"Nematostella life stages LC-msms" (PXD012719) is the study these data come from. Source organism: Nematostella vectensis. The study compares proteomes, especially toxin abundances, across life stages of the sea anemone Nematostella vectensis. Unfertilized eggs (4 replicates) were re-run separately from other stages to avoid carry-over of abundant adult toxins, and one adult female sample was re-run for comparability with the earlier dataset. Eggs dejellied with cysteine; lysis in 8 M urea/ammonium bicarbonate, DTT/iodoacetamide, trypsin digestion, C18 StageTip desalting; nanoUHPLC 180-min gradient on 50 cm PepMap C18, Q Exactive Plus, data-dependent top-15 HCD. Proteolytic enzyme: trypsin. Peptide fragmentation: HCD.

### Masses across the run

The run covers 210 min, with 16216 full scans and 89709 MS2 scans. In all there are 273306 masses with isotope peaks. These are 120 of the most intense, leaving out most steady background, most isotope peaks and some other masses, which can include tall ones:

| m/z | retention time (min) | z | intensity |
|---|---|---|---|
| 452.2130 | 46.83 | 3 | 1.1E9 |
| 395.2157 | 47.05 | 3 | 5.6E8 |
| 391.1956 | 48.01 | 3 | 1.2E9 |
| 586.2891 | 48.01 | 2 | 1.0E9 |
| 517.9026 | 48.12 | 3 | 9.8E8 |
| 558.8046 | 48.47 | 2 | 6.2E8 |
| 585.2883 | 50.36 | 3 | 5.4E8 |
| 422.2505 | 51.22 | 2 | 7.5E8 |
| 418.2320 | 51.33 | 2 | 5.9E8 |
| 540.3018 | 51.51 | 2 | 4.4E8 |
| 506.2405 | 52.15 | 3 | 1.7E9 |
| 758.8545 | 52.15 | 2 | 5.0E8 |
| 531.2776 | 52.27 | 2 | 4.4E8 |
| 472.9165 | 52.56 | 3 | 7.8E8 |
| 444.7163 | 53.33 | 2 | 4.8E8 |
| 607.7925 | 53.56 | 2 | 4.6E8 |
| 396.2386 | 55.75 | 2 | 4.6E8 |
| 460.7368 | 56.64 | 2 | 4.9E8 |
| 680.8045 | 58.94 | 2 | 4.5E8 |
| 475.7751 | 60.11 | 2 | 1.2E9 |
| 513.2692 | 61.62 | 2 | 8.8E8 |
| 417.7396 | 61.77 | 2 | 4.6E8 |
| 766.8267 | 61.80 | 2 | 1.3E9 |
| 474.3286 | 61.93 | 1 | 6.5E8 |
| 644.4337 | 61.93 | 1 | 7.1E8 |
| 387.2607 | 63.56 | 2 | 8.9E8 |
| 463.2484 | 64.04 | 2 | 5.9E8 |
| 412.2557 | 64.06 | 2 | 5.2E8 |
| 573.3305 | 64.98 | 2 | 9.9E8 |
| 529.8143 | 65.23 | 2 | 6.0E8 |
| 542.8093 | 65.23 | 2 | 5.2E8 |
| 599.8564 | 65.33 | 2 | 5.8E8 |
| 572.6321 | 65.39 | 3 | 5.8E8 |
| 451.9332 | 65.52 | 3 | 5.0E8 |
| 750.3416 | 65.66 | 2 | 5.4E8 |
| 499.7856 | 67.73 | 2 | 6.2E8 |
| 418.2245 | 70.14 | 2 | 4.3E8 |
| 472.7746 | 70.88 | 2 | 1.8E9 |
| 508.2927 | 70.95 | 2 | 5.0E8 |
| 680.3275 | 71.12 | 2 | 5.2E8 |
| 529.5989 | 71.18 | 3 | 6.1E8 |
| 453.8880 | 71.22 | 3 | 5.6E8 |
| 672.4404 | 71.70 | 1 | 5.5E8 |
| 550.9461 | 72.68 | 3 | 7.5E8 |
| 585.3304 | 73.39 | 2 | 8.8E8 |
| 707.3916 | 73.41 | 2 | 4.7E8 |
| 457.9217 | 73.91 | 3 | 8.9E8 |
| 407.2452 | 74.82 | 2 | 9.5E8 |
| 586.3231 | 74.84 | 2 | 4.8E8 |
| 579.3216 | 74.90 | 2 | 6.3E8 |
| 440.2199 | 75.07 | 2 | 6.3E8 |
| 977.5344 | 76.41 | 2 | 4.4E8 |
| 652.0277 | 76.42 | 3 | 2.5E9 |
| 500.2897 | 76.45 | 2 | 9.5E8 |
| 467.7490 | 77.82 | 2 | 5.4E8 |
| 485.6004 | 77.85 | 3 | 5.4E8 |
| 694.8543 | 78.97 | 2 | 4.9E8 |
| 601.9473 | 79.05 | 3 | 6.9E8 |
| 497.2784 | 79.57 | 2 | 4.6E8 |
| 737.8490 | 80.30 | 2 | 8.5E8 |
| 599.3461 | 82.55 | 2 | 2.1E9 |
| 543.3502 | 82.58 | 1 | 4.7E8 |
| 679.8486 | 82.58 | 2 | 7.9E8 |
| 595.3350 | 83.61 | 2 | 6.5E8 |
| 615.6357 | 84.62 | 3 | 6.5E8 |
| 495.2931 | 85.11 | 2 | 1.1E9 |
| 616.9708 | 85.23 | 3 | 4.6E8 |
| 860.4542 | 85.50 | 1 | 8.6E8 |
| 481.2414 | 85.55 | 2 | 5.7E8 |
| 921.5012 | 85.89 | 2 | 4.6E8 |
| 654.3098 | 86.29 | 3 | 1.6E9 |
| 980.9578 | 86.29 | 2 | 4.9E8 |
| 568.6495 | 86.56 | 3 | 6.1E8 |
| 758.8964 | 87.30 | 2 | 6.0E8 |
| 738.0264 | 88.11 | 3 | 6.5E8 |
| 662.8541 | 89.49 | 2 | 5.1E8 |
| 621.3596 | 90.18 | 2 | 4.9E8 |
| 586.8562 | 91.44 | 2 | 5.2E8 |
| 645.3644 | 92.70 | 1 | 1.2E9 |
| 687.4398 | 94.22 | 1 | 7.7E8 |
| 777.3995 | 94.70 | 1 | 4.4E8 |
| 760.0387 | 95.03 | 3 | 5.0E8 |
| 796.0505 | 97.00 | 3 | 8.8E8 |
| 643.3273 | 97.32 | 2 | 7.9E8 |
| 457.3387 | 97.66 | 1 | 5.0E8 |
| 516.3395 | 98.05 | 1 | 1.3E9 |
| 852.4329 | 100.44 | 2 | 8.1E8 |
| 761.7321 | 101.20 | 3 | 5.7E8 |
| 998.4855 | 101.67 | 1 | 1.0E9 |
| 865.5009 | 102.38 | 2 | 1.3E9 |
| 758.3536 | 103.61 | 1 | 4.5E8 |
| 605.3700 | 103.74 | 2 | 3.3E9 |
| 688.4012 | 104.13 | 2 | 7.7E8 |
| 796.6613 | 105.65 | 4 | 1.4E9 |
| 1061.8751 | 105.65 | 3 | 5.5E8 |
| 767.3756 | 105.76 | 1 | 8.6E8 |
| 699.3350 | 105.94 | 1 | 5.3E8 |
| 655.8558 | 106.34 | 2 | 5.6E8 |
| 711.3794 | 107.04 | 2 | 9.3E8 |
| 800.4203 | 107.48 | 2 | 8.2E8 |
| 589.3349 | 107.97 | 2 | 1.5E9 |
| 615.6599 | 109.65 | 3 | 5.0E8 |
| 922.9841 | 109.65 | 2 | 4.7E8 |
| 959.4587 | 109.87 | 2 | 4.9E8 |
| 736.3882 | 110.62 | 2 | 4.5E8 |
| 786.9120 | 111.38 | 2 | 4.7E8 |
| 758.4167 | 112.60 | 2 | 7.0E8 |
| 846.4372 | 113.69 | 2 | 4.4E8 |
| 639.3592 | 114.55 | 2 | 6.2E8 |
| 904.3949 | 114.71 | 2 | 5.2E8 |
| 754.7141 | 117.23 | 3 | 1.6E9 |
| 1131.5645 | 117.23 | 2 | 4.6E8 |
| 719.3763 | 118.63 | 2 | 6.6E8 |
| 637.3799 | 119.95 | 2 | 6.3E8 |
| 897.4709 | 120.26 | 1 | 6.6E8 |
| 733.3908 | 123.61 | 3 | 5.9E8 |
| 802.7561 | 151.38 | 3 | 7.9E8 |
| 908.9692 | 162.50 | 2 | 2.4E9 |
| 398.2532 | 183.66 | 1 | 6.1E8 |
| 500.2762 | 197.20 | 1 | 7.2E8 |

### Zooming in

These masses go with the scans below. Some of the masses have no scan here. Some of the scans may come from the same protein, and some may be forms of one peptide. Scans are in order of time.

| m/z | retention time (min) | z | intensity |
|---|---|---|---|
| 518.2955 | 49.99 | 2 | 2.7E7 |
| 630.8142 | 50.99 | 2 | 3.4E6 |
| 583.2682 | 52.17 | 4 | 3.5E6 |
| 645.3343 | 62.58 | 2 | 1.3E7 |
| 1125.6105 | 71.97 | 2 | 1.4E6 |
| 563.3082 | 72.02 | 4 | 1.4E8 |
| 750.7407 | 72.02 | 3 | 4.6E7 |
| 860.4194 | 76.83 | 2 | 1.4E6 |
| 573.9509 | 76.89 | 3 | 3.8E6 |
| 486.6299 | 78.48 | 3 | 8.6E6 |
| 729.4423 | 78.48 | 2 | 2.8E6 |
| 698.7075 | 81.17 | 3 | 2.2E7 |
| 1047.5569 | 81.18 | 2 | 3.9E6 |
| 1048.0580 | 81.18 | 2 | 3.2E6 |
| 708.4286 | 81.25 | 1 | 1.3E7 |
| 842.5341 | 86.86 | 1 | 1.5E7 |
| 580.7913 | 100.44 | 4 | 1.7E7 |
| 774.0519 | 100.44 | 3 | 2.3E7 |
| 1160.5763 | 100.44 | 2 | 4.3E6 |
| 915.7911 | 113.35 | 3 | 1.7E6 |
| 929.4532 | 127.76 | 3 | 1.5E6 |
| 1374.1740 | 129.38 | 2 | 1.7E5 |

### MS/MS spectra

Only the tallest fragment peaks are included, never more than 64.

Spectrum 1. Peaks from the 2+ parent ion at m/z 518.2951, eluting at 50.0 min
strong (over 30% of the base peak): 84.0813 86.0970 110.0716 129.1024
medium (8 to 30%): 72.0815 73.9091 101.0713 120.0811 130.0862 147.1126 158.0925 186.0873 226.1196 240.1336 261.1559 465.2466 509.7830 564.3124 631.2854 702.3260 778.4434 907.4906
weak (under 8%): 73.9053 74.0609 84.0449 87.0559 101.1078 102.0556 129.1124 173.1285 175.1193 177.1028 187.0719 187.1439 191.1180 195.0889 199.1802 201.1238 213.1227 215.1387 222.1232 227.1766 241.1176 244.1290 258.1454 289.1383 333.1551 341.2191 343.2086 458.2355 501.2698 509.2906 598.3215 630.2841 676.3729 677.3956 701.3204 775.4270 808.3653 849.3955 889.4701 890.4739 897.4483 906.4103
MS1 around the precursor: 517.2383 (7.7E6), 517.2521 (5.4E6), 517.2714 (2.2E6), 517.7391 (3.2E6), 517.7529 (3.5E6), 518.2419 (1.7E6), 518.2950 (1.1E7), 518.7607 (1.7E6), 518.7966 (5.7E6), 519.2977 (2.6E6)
Peak identities: 147.11 -> y1 +K, 261.16 -> y2 +N, 465.25 -> y4 +GF, 564.31 -> y5 +V, 677.40 -> y6 +I, 778.44 -> y7 +T, 907.49 -> y8 +E, 258.15 -> b2 +KE, 775.43 -> b7, 889.47 -> b8 +N, 129.10 -> y1-H2O, 130.09 -> y1-NH3, 244.13 -> y2-NH3, 890.47 -> y8-NH3, 240.13 -> b2-H2O, 241.12 -> b2-NH3, 101.11 -> a1, 509.29 -> precursor-H2O^2, 509.78 -> precursor-NH3^2, 72.08 -> imm(V), 74.06 -> imm(T), 84.04 -> imm(E-H2O), 84.08 -> imm(K-NH3), 86.10 -> imm(L/I), 87.06 -> imm(N), 102.06 -> imm(E), 120.08 -> imm(F)
Candidate: KETIVGFNK
Probability: 0.99
Source protein: ATP synthase subunit beta (NEMVEDRAFT_v1g230667, A7SPP0)

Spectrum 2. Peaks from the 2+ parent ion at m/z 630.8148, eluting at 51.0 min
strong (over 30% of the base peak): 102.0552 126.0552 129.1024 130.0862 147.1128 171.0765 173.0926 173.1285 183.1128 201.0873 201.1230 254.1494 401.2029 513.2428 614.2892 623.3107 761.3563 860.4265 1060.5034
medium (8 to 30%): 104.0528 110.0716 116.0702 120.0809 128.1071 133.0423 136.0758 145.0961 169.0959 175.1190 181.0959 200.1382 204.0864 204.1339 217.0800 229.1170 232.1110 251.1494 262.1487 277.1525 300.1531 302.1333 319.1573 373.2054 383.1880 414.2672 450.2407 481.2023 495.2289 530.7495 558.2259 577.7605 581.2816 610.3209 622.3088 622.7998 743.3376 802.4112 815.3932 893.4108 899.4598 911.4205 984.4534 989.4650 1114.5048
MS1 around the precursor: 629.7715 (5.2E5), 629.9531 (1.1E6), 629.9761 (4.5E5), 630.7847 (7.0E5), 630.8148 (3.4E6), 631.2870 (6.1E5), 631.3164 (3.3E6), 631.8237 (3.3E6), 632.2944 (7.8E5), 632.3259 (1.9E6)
Peak identities: 147.11 -> y1 +K, 204.13 -> y2 +G, 319.16 -> y3 +D, 513.24 -> y5 +GH, 614.29 -> y6 +T, 761.36 -> y7 +F, 860.43 -> y8 +V, 989.47 -> y9 +E, 1060.50 -> y10 +A, 530.75 -> y10^2, 581.28 -> y11^2 +T, 201.12 -> b2 +VT, 401.20 -> b4 +AE, 1114.50 -> b11, 129.10 -> y1-H2O, 130.09 -> y1-NH3, 302.13 -> y3-NH3, 743.34 -> y7-H2O, 183.11 -> b2-H2O, 254.15 -> b3-H2O, 383.19 -> b4-H2O, 173.13 -> a2, 373.21 -> a4, 145.10 -> int. TA-CO, 173.09 -> int. TA, 201.09 -> int. AE, 229.12 -> int. EV, 300.15 -> int. AEV, 102.06 -> imm(E), 110.07 -> imm(H), 120.08 -> imm(F)
Candidate: VTAEVFTGHDGK
Probability: 0.99
Source protein: ATP synthase subunit beta (NEMVEDRAFT_v1g230667, A7SPP0)

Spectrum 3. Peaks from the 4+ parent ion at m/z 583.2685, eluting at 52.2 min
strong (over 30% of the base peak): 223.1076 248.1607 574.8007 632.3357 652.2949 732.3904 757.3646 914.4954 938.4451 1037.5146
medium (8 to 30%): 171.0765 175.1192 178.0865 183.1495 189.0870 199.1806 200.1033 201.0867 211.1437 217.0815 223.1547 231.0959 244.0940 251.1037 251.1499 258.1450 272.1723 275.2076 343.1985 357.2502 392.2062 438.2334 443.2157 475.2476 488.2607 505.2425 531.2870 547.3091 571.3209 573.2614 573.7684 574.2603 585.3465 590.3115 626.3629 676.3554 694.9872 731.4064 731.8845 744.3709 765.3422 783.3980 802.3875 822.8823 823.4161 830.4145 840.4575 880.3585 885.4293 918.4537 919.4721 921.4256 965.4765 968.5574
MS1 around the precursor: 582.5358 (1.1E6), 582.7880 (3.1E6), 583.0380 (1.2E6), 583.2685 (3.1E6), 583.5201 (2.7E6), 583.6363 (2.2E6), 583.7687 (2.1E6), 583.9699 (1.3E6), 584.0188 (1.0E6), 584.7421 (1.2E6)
Peak identities: nothing assigned
Candidate: unidentified

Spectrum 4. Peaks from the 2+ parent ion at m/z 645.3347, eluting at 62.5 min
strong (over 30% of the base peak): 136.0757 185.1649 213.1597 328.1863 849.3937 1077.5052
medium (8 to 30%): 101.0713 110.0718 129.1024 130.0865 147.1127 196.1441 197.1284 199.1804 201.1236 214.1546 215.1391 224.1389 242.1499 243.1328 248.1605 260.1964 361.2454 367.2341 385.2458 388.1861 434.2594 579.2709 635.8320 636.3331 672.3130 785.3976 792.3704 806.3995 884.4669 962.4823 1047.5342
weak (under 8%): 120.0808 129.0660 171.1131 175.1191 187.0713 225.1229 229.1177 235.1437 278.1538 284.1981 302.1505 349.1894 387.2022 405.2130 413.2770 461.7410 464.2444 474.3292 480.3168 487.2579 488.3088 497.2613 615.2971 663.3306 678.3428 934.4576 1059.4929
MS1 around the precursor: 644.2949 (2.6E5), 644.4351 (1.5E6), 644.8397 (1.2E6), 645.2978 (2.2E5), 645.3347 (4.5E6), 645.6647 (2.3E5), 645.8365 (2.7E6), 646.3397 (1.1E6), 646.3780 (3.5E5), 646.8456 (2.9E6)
Peak identities: 147.11 -> y1 +K, 248.16 -> y2 +T, 434.26 -> y4 +SV, 663.33 -> y6 +ND, 792.37 -> y7 +E, 849.39 -> y8 +G, 962.48 -> y9 +L, 1077.51 -> y10 +D, 213.16 -> b2 +LV, 328.19 -> b3 +D, 129.10 -> y1-H2O, 130.09 -> y1-NH3, 1059.49 -> y10-H2O, 185.16 -> a2, 636.33 -> precursor-H2O^2, 171.11 -> int. LG, 187.07 -> int. GE, 201.12 -> int. VT, 229.12 -> int. DL
Candidate: LVDLGENDSVTK
Probability: 0.99
Source protein: Uncharacterized protein (NEMVEDRAFT_v1g240796, A7RUK0)

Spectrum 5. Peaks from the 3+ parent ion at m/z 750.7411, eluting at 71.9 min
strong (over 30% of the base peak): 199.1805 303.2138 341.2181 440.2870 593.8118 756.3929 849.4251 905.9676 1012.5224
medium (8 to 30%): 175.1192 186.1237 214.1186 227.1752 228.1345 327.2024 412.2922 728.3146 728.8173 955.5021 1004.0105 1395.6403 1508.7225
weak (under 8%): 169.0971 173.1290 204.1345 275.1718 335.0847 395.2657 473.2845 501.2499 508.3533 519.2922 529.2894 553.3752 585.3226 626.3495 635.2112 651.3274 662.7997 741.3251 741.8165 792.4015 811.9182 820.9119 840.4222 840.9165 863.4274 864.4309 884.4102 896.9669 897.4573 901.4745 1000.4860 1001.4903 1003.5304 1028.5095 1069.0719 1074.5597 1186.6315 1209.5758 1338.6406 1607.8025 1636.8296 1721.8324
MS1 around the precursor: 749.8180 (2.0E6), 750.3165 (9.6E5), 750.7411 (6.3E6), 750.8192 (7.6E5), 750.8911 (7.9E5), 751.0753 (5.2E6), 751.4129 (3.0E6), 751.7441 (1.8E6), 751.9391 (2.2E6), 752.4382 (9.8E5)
Peak identities: 175.12 -> y1 +R, 303.21 -> y2 +K, 519.29 -> y4 +TD, 901.47 -> y8, 529.29 -> y9^2 +R, 593.81 -> y10^2 +E, 651.33 -> y11^2 +D, 756.39 -> y13^2 +PI, 820.91 -> y14^2 +E, 849.43 -> y15^2 +G, 905.97 -> y16^2 +I, 955.50 -> y17^2 +V, 1012.52 -> y18^2 +N, 1069.07 -> y19^2 +I, 227.18 -> b2 +II, 341.22 -> b3 +N, 440.29 -> b4 +V, 553.38 -> b5 +I, 840.42 -> y15-H2O^2, 840.92 -> y15-NH3^2, 896.97 -> y16-H2O^2, 897.46 -> y16-NH3^2, 1004.01 -> y18-NH3^2, 199.18 -> a2, 412.29 -> a4, 186.12 -> int. NV-CO, 214.12 -> int. NV, 228.13 -> int. IN, 327.20 -> int. INV
Candidate: IINVIGEPIDERGPVETDKR
Probability: 0.99
Source protein: ATP synthase subunit beta (NEMVEDRAFT_v1g230667, A7SPP0)

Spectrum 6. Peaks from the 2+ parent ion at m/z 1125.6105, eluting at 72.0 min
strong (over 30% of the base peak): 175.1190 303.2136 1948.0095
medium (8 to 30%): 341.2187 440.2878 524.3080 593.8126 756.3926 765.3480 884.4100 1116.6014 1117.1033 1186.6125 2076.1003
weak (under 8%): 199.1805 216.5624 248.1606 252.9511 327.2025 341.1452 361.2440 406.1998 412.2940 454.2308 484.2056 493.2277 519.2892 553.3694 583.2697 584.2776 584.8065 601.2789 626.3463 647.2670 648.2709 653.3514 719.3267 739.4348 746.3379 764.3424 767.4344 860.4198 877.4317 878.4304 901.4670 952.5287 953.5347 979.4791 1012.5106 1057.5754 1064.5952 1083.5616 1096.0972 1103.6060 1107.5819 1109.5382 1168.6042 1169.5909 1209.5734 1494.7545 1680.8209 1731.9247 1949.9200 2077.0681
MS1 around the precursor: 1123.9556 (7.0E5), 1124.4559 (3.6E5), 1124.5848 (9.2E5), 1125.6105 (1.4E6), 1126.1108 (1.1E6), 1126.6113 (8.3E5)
Same neutral mass as scan 5, at another charge and at about the same time. Recurring here: that scan's b4, b5, y1, y2, y4, y8, y10^2 and y13^2.
Peak identities: 175.12 -> y1 +R, 303.21 -> y2 +K, 519.29 -> y4 +TD, 901.47 -> y8, 1057.58 -> y9 +R, 1186.61 -> y10 +E, 593.81 -> y10^2, 756.39 -> y13^2 +PID, 341.22 -> b3 +IIN, 440.29 -> b4 +V, 553.37 -> b5 +I, 739.43 -> b7 +GE, 1064.60 -> b10 +PID, 1731.92 -> b16, 1948.01 -> b18 +TD, 2076.10 -> b19 +K, 1168.60 -> y10-H2O, 1169.59 -> y10-NH3, 584.81 -> y10-H2O^2, 1494.75 -> y13-NH3, 1680.82 -> y15-NH3, 199.18 -> a2, 412.29 -> a4, 1116.60 -> precursor-H2O^2, 1117.10 -> precursor-NH3^2, 327.20 -> int. INV
Candidate: IINVIGEPIDERGPVETDKR
Probability: 0.99
Source protein: ATP synthase subunit beta (NEMVEDRAFT_v1g230667, A7SPP0)

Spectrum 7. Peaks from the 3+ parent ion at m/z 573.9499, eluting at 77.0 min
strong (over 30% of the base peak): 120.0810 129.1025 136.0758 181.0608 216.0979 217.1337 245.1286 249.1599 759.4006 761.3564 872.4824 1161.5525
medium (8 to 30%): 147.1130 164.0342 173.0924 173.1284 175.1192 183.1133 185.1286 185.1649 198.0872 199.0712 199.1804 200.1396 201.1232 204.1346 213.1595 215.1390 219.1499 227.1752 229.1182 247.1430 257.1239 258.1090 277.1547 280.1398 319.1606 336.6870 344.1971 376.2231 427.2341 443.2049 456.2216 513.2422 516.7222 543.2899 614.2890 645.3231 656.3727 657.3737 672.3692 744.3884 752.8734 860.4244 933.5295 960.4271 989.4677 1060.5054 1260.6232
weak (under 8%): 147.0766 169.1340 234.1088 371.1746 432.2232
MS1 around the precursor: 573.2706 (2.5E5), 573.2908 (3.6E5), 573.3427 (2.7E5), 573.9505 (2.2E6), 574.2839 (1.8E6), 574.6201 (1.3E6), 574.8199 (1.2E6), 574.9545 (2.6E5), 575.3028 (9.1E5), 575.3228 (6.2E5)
Against scan 2, the neutral mass is about 459.21 Da heavier. The peaks in common include scan 2's y1, y2, y3, y5, y6, y7, y9 and y10.
Peak identities: 147.11 -> y1 +K, 204.13 -> y2 +G, 319.16 -> y3 +D, 456.22 -> y4 +H, 513.24 -> y5 +G, 257.12 -> y5^2, 614.29 -> y6 +T, 761.36 -> y7 +F, 989.47 -> y9 +EV, 1060.51 -> y10 +A, 1161.55 -> y11 +T, 1260.62 -> y12 +V, 752.87 -> y14^2 +PF, 216.10 -> b2 +SQ, 129.10 -> y1-H2O, 198.09 -> b2-H2O, 199.07 -> b2-NH3, 860.42 -> precursor^2, 344.20 -> int. PFV, 443.20 -> int. FTGH, 645.32 -> int. PFVTAE, 120.08 -> imm(F)
Candidate: SQPFVTAEVFTGHDGK
Probability: 0.99
Source protein: ATP synthase subunit beta (NEMVEDRAFT_v1g230667, A7SPP0)

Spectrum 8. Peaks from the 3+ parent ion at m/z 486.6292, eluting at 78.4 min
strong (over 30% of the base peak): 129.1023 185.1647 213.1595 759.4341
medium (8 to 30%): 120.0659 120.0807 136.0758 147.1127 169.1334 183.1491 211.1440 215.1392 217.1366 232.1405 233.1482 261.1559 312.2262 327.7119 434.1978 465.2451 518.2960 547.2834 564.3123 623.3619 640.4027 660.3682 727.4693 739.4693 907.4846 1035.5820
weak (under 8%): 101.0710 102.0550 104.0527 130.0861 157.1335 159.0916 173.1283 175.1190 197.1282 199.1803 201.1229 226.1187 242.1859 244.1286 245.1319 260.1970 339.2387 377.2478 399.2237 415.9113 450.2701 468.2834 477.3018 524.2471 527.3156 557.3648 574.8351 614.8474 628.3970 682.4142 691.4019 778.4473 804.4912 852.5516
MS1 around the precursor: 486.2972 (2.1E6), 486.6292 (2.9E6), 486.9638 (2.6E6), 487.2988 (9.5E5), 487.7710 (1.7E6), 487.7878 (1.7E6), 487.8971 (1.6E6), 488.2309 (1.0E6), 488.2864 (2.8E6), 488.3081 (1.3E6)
Compared with scan 1, this peptide measures about 422.29 Da heavier. The peaks in common include that scan's y1, y2, y4, y5, y7 and y8.
Peak identities: 147.11 -> y1 +K, 261.16 -> y2 +N, 465.25 -> y4 +GF, 564.31 -> y5 +V, 778.45 -> y7 +TI, 907.48 -> y8 +E, 1035.58 -> y9 +K, 518.30 -> y9^2, 574.84 -> y10^2 +L, 623.36 -> y11^2 +P, 415.91 -> y11^3, 213.16 -> b2 +LV, 129.10 -> y1-H2O, 130.09 -> y1-NH3, 244.13 -> y2-NH3, 547.28 -> y5-NH3, 660.37 -> y6-NH3, 614.85 -> y11-NH3^2, 185.16 -> a2, 169.13 -> int. VP-CO, 183.15 -> int. PL-CO, 197.13 -> int. VP, 211.14 -> int. PL, 215.14 -> int. TI, 242.19 -> int. LK, 339.24 -> int. PLK, 468.28 -> int. PLKE, 682.41 -> int. PLKETI, 102.06 -> imm(E), 120.08 -> imm(F)
Candidate: LVPLKETIVGFNK
Probability: 0.99
Source protein: ATP synthase subunit beta (NEMVEDRAFT_v1g230667, A7SPP0)

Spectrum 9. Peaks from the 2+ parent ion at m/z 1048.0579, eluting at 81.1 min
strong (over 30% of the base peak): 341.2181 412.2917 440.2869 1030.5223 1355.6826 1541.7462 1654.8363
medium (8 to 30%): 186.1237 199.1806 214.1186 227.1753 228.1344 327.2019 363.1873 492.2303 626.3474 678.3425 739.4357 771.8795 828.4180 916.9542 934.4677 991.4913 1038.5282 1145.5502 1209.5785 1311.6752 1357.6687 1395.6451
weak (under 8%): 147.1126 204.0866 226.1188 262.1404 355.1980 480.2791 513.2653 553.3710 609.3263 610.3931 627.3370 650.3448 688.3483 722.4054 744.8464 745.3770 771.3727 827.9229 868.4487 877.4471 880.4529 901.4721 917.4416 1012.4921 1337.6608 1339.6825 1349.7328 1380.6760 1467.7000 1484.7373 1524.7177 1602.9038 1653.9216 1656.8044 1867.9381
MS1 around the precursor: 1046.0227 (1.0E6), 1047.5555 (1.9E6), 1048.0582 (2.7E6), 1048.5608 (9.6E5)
Peak identities: 147.11 -> y1 +K, 262.14 -> y2 +D, 363.19 -> y3 +T, 492.23 -> y4 +E, 688.35 -> y6 +PV, 745.38 -> y7 +G, 901.47 -> y8 +R, 1030.52 -> y9 +E, 1145.55 -> y10 +D, 1355.68 -> y12 +PI, 678.34 -> y12^2, 1484.74 -> y13 +E, 1541.75 -> y14 +G, 771.37 -> y14^2, 1654.84 -> y15 +I, 827.92 -> y15^2, 877.45 -> y16^2 +V, 1867.94 -> y17 +N, 934.47 -> y17^2, 227.18 -> b2 +II, 341.22 -> b3 +N, 440.29 -> b4 +V, 553.37 -> b5 +I, 610.39 -> b6 +G, 739.44 -> b7 +E, 1349.73 -> b12, 1602.90 -> b15 +GPV, 1012.49 -> y9-H2O, 1337.66 -> y12-H2O, 1467.70 -> y13-NH3, 1524.72 -> y14-NH3, 868.45 -> y16-H2O^2, 722.41 -> b7-NH3, 199.18 -> a2, 412.29 -> a4, 186.12 -> int. NV-CO, 214.12 -> int. NV, 228.13 -> int. IN, 327.20 -> int. INV, 771.88 -> y14^2 isotope, 828.42 -> y15^2 isotope
Candidate: IINVIGEPIDERGPVETDK selected as M+1
Probability: 0.99
Source protein: ATP synthase subunit beta (NEMVEDRAFT_v1g230667, A7SPP0)

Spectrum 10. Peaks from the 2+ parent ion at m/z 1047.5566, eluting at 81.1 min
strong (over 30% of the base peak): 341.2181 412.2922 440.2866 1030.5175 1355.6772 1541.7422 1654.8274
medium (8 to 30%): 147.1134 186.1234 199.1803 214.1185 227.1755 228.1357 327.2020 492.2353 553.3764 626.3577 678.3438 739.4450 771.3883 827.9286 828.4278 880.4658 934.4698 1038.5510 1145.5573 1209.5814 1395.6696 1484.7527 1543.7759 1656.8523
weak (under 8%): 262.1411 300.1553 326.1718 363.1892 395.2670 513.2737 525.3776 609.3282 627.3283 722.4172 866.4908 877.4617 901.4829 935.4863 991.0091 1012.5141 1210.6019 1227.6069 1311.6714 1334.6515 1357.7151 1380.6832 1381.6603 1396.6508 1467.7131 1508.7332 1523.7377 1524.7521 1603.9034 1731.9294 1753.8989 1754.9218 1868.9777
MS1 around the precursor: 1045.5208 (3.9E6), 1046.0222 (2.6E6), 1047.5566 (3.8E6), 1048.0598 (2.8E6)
Against scan 5, this peptide measures about 156.10 Da lighter. Shared peaks include scan 5's b2, b3, b4 and b5. Shifted by that mass, divided by the ion's charge: that scan's y2 to 147.11 (y1 here), y4 to 363.19 (y3 here), y13^2 to 678.34 (y12^2 here), y15^2 to 771.39 (y14^2 here), y16^2 to 827.93 (y15^2 here).
Peak identities: 147.11 -> y1 +K, 262.14 -> y2 +D, 363.19 -> y3 +T, 492.24 -> y4 +E, 901.48 -> y8, 1030.52 -> y9 +E, 1145.56 -> y10 +D, 1355.68 -> y12 +PI, 678.34 -> y12^2, 1541.74 -> y14 +GE, 771.39 -> y14^2, 1654.83 -> y15 +I, 827.93 -> y15^2, 1753.90 -> y16 +V, 877.46 -> y16^2, 934.47 -> y17^2 +N, 991.01 -> y18^2 +I, 227.18 -> b2 +II, 341.22 -> b3 +N, 440.29 -> b4 +V, 553.38 -> b5 +I, 739.45 -> b7 +GE, 1731.93 -> b16, 1012.51 -> y9-H2O, 1467.71 -> y13-NH3, 1523.74 -> y14-H2O, 722.42 -> b7-NH3, 199.18 -> a2, 412.29 -> a4, 525.38 -> a5, 1038.55 -> precursor-H2O^2, 186.12 -> int. NV-CO, 214.12 -> int. NV, 228.14 -> int. IN, 300.16 -> int. IGE, 326.17 -> int. PID, 327.20 -> int. INV, 828.43 -> y15^2 isotope
Candidate: IINVIGEPIDERGPVETDK
Probability: 0.99
Source protein: ATP synthase subunit beta (NEMVEDRAFT_v1g230667, A7SPP0)

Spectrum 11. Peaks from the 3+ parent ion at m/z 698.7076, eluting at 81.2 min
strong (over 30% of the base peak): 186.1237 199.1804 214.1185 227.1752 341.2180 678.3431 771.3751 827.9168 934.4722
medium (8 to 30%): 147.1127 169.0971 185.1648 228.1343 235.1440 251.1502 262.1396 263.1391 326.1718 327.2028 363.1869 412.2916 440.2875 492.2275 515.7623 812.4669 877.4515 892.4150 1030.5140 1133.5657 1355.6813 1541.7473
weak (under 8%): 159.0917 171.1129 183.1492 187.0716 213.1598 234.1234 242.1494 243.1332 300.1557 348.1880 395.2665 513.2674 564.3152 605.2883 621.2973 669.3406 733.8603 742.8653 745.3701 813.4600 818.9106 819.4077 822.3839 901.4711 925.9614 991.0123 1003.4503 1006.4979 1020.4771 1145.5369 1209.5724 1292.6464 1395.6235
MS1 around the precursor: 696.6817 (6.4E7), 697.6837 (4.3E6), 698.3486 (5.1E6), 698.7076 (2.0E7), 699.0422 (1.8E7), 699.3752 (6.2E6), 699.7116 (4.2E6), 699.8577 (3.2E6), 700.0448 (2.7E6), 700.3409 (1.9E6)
Same neutral mass as scan 10, at another charge and at about the same time. The peaks in common include that scan's y12, y12^2, y14, y14^2, y15^2, y16^2, y17^2 and y18^2.
Peak identities: 147.11 -> y1 +K, 262.14 -> y2 +D, 363.19 -> y3 +T, 492.23 -> y4 +E, 745.37 -> y7 +GPV, 901.47 -> y8 +R, 1030.51 -> y9 +E, 515.76 -> y9^2, 1145.54 -> y10 +D, 1355.68 -> y12 +PI, 678.34 -> y12^2, 742.87 -> y13^2 +E, 1541.75 -> y14 +G, 771.38 -> y14^2, 827.92 -> y15^2 +I, 877.45 -> y16^2 +V, 934.47 -> y17^2 +N, 991.01 -> y18^2 +I, 227.18 -> b2 +II, 341.22 -> b3 +N, 440.29 -> b4 +V, 621.30 -> y11-NH3^2, 669.34 -> y12-H2O^2, 733.86 -> y13-H2O^2, 818.91 -> y15-H2O^2, 819.41 -> y15-NH3^2, 925.96 -> y17-NH3^2, 199.18 -> a2, 412.29 -> a4, 171.11 -> int. IG, 185.16 -> int. VI-CO, 186.12 -> int. NV-CO, 187.07 -> int. GE, 213.16 -> int. VI, 214.12 -> int. NV, 228.13 -> int. IN, 300.16 -> int. IGE, 326.17 -> int. PID, 327.20 -> int. INV
Candidate: IINVIGEPIDERGPVETDK
Probability: 0.99
Source protein: ATP synthase subunit beta (NEMVEDRAFT_v1g230667, A7SPP0)

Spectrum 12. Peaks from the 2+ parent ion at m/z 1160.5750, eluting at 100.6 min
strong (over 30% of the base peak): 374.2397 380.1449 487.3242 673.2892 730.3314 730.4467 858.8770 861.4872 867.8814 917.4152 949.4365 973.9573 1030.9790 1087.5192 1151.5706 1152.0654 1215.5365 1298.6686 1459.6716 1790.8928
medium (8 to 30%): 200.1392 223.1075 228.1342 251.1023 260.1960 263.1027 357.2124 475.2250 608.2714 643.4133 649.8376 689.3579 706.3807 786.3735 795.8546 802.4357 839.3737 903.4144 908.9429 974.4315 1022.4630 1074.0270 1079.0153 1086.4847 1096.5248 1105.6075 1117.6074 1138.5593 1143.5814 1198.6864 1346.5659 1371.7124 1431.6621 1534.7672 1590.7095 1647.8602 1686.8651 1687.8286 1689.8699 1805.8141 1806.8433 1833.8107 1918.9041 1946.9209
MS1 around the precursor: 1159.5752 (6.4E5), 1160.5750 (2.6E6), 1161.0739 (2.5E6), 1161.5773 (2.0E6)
Peak identities: 260.20 -> y2 +LK, 374.24 -> y3 +N, 487.32 -> y4 +I, 643.41 -> y6 +GV, 730.45 -> y7 +S, 861.49 -> y8 +M, 1105.61 -> y10 +MI, 1371.71 -> y12 +HE, 1534.77 -> y13 +Y, 1647.86 -> y14 +L, 673.29 -> b6, 786.37 -> b7 +L, 949.44 -> b8 +Y, 1086.48 -> b9 +H, 1215.54 -> b10 +E, 608.27 -> b10^2, 1346.57 -> b11 +M, 1459.67 -> b12 +I, 730.33 -> b12^2, 1590.71 -> b13 +M, 795.85 -> b13^2, 839.37 -> b14^2 +S, 867.88 -> b15^2 +G, 1833.81 -> b16 +V, 917.42 -> b16^2, 1946.92 -> b17 +I, 973.96 -> b17^2, 1030.98 -> b18^2 +N, 1087.52 -> b19^2 +L, 357.21 -> y3-NH3, 858.88 -> b15-H2O^2, 1022.46 -> b18-NH3^2, 1079.02 -> b19-NH3^2, 1431.66 -> a12, 1918.90 -> a17, 1151.57 -> precursor-H2O^2, 1152.07 -> precursor-NH3^2, 200.14 -> int. IN-CO, 228.13 -> int. IN
Candidate: TREGNDLYHEMIMSGVINLK
Probability: 0.99
Source protein: ATP synthase subunit beta (NEMVEDRAFT_v1g230667, A7SPP0)

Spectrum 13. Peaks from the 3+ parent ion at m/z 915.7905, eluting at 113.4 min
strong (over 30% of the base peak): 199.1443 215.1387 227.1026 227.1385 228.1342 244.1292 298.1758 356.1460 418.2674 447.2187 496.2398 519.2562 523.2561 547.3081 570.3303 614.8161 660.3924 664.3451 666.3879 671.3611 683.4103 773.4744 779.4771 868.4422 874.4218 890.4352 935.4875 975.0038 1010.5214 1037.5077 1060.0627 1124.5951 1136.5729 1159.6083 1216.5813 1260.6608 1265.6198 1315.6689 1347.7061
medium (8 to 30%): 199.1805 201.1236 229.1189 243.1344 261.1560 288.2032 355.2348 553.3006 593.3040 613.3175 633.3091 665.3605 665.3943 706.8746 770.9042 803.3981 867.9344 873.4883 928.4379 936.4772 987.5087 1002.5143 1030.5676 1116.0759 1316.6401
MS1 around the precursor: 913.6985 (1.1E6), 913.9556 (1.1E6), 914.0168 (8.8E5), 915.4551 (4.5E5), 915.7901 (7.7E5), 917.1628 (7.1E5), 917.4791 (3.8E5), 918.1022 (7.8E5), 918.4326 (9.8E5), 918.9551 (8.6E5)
Peak identities: 418.27 -> y4, 547.31 -> y5 +E, 660.39 -> y6 +L, 773.47 -> y7 +I, 1030.57 -> y9 +QE, 1159.61 -> y10 +E, 1260.66 -> y11 +T, 1347.71 -> y12 +S, 593.30 -> b6, 664.35 -> b7 +A, 890.44 -> b9 +PE, 1037.51 -> b10 +F, 519.26 -> b10^2, 1136.57 -> b11 +V, 1265.62 -> b12 +E, 633.31 -> b12^2, 201.12 -> y4-NH3^2, 665.36 -> y12-H2O^2
Candidate: AAIHAEAPEFVEMSTEQEILETGIK selected as M+2
Probability: 0.99
Source protein: ATP synthase subunit beta (NEMVEDRAFT_v1g230667, A7SPP0)

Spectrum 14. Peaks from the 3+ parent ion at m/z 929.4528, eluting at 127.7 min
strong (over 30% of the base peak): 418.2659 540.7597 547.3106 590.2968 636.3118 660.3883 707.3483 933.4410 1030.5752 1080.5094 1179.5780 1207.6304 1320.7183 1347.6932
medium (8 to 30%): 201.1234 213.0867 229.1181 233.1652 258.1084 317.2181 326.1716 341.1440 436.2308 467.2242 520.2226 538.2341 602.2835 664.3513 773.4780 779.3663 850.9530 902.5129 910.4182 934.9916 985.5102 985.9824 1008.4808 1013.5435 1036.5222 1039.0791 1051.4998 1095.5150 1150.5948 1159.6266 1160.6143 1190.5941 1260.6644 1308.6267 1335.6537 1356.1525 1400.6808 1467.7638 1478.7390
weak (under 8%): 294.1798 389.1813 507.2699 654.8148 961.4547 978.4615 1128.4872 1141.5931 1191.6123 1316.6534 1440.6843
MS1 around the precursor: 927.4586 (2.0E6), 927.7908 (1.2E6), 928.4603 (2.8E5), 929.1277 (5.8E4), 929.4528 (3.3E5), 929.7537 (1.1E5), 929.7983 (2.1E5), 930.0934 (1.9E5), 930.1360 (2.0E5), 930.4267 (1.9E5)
Peak identities: 317.22 -> y3 +GIK, 418.27 -> y4 +T, 547.31 -> y5 +E, 660.39 -> y6 +L, 773.48 -> y7 +I, 902.51 -> y8 +E, 1030.58 -> y9 +Q, 1159.63 -> y10 +E, 1260.66 -> y11 +T, 1347.69 -> y12 +S, 1478.74 -> y13 +M, 436.23 -> b4, 507.27 -> b5 +A, 636.31 -> b6 +E, 707.35 -> b7 +A, 933.44 -> b9 +PE, 467.22 -> b9^2, 1080.51 -> b10 +F, 540.76 -> b10^2, 1179.58 -> b11 +V, 590.30 -> b11^2, 1308.63 -> b12 +E, 654.81 -> b12^2, 201.12 -> y4-NH3^2, 1013.54 -> y9-NH3, 229.12 -> int. VE, 258.11 -> int. EQ, 602.28 -> int. PEFVE
Candidate: [Carbamyl]-AAIHAEAPEFVEMSTEQEILETGIK
Probability: 0.30
Other possibilities: none of these, probability 0.70
Source protein: ATP synthase subunit beta (NEMVEDRAFT_v1g230667, A7SPP0), if the peptide is right

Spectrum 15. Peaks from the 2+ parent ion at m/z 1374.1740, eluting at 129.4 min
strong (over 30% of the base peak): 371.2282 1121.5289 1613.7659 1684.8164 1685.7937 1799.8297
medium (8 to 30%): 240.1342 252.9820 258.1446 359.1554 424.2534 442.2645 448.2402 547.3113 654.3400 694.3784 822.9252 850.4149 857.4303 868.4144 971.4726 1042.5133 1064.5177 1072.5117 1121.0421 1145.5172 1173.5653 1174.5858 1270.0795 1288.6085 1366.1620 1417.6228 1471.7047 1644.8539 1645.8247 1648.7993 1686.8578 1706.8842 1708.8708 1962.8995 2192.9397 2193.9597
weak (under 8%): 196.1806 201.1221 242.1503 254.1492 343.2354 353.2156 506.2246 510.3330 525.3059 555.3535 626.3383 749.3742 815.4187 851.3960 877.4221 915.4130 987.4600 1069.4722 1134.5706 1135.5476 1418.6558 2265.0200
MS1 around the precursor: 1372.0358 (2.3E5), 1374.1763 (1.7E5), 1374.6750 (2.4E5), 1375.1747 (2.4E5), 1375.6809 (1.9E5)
Peak identities: 448.24 -> y4, 547.31 -> y5 +V, 694.38 -> y6 +F, 857.43 -> y7 +Y, 971.47 -> y8 +N, 1072.51 -> y9 +T, 1173.57 -> y10 +T, 1288.61 -> y11 +D, 1417.62 -> y12 +E, 1613.77 -> y14 +PV, 1684.82 -> y15 +A, 1799.83 -> y16 +D, 1962.90 -> y17 +Y, 201.12 -> b2 +LS, 258.14 -> b3 +G, 371.23 -> b4 +L, 555.35 -> b6 +LA, 1134.57 -> b11, 240.13 -> b3-H2O, 353.22 -> b4-H2O, 343.24 -> a4
Candidate: LSGLLATEYDAPVEDTTNYFVDSVK
Probability: 0.90
Other possibilities: LSGLALTEYDAPVEDTTNYFVDSVK, probability 0.05
Two adjacent residues could be the other way round.
Source protein: trimethyllysine dioxygenase (NEMVEDRAFT_v1g237606, A7SYU0)

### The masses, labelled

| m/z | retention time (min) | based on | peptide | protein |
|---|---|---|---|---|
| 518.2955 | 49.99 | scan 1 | KETIVGFNK | ATP synthase subunit beta (A7SPP0) |
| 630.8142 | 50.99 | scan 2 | VTAEVFTGHDGK | ATP synthase subunit beta (A7SPP0) |
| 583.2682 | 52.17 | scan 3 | unlabelled | - |
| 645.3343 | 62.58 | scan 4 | LVDLGENDSVTK | Uncharacterized protein (A7RUK0) |
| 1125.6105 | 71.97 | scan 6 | IINVIGEPIDERGPVETDKR | ATP synthase subunit beta (A7SPP0) |
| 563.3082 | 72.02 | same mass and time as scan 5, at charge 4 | IINVIGEPIDERGPVETDKR | ATP synthase subunit beta (A7SPP0) |
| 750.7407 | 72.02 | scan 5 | IINVIGEPIDERGPVETDKR | ATP synthase subunit beta (A7SPP0) |
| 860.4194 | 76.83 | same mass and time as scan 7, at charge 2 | SQPFVTAEVFTGHDGK | ATP synthase subunit beta (A7SPP0) |
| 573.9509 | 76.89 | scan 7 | SQPFVTAEVFTGHDGK | ATP synthase subunit beta (A7SPP0) |
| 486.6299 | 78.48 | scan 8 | LVPLKETIVGFNK | ATP synthase subunit beta (A7SPP0) |
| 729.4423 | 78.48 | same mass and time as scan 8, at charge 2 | LVPLKETIVGFNK | ATP synthase subunit beta (A7SPP0) |
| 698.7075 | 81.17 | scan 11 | IINVIGEPIDERGPVETDK | ATP synthase subunit beta (A7SPP0) |
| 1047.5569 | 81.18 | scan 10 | IINVIGEPIDERGPVETDK | ATP synthase subunit beta (A7SPP0) |
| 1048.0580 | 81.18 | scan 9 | IINVIGEPIDERGPVETDK selected as M+1 | ATP synthase subunit beta (A7SPP0) |
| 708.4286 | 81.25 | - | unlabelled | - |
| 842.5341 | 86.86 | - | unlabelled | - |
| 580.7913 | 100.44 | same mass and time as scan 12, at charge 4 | TREGNDLYHEMIMSGVINLK | ATP synthase subunit beta (A7SPP0) |
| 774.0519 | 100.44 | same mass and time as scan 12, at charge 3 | TREGNDLYHEMIMSGVINLK | ATP synthase subunit beta (A7SPP0) |
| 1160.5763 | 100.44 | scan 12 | TREGNDLYHEMIMSGVINLK | ATP synthase subunit beta (A7SPP0) |
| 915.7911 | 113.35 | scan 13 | AAIHAEAPEFVEMSTEQEILETGIK selected as M+2 | ATP synthase subunit beta (A7SPP0) |
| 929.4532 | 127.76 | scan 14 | [Carbamyl]-AAIHAEAPEFVEMSTEQEILETGIK (only a guess) | ATP synthase subunit beta (A7SPP0), if the peptide is right |
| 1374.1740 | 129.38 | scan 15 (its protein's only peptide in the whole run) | LSGLLATEYDAPVEDTTNYFVDSVK | trimethyllysine dioxygenase (A7SYU0) (rests on one peptide) |

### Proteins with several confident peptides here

- Scans 1, 2, 5, 6, 7, 8, 9, 10, 11, 12 and 13: 8 peptides of ATP synthase subunit beta (NEMVEDRAFT_v1g230667, A7SPP0). These scans cover residues 32-76, 128-147 and 353-381 of its 416 residues. Scan 14 may belong here too.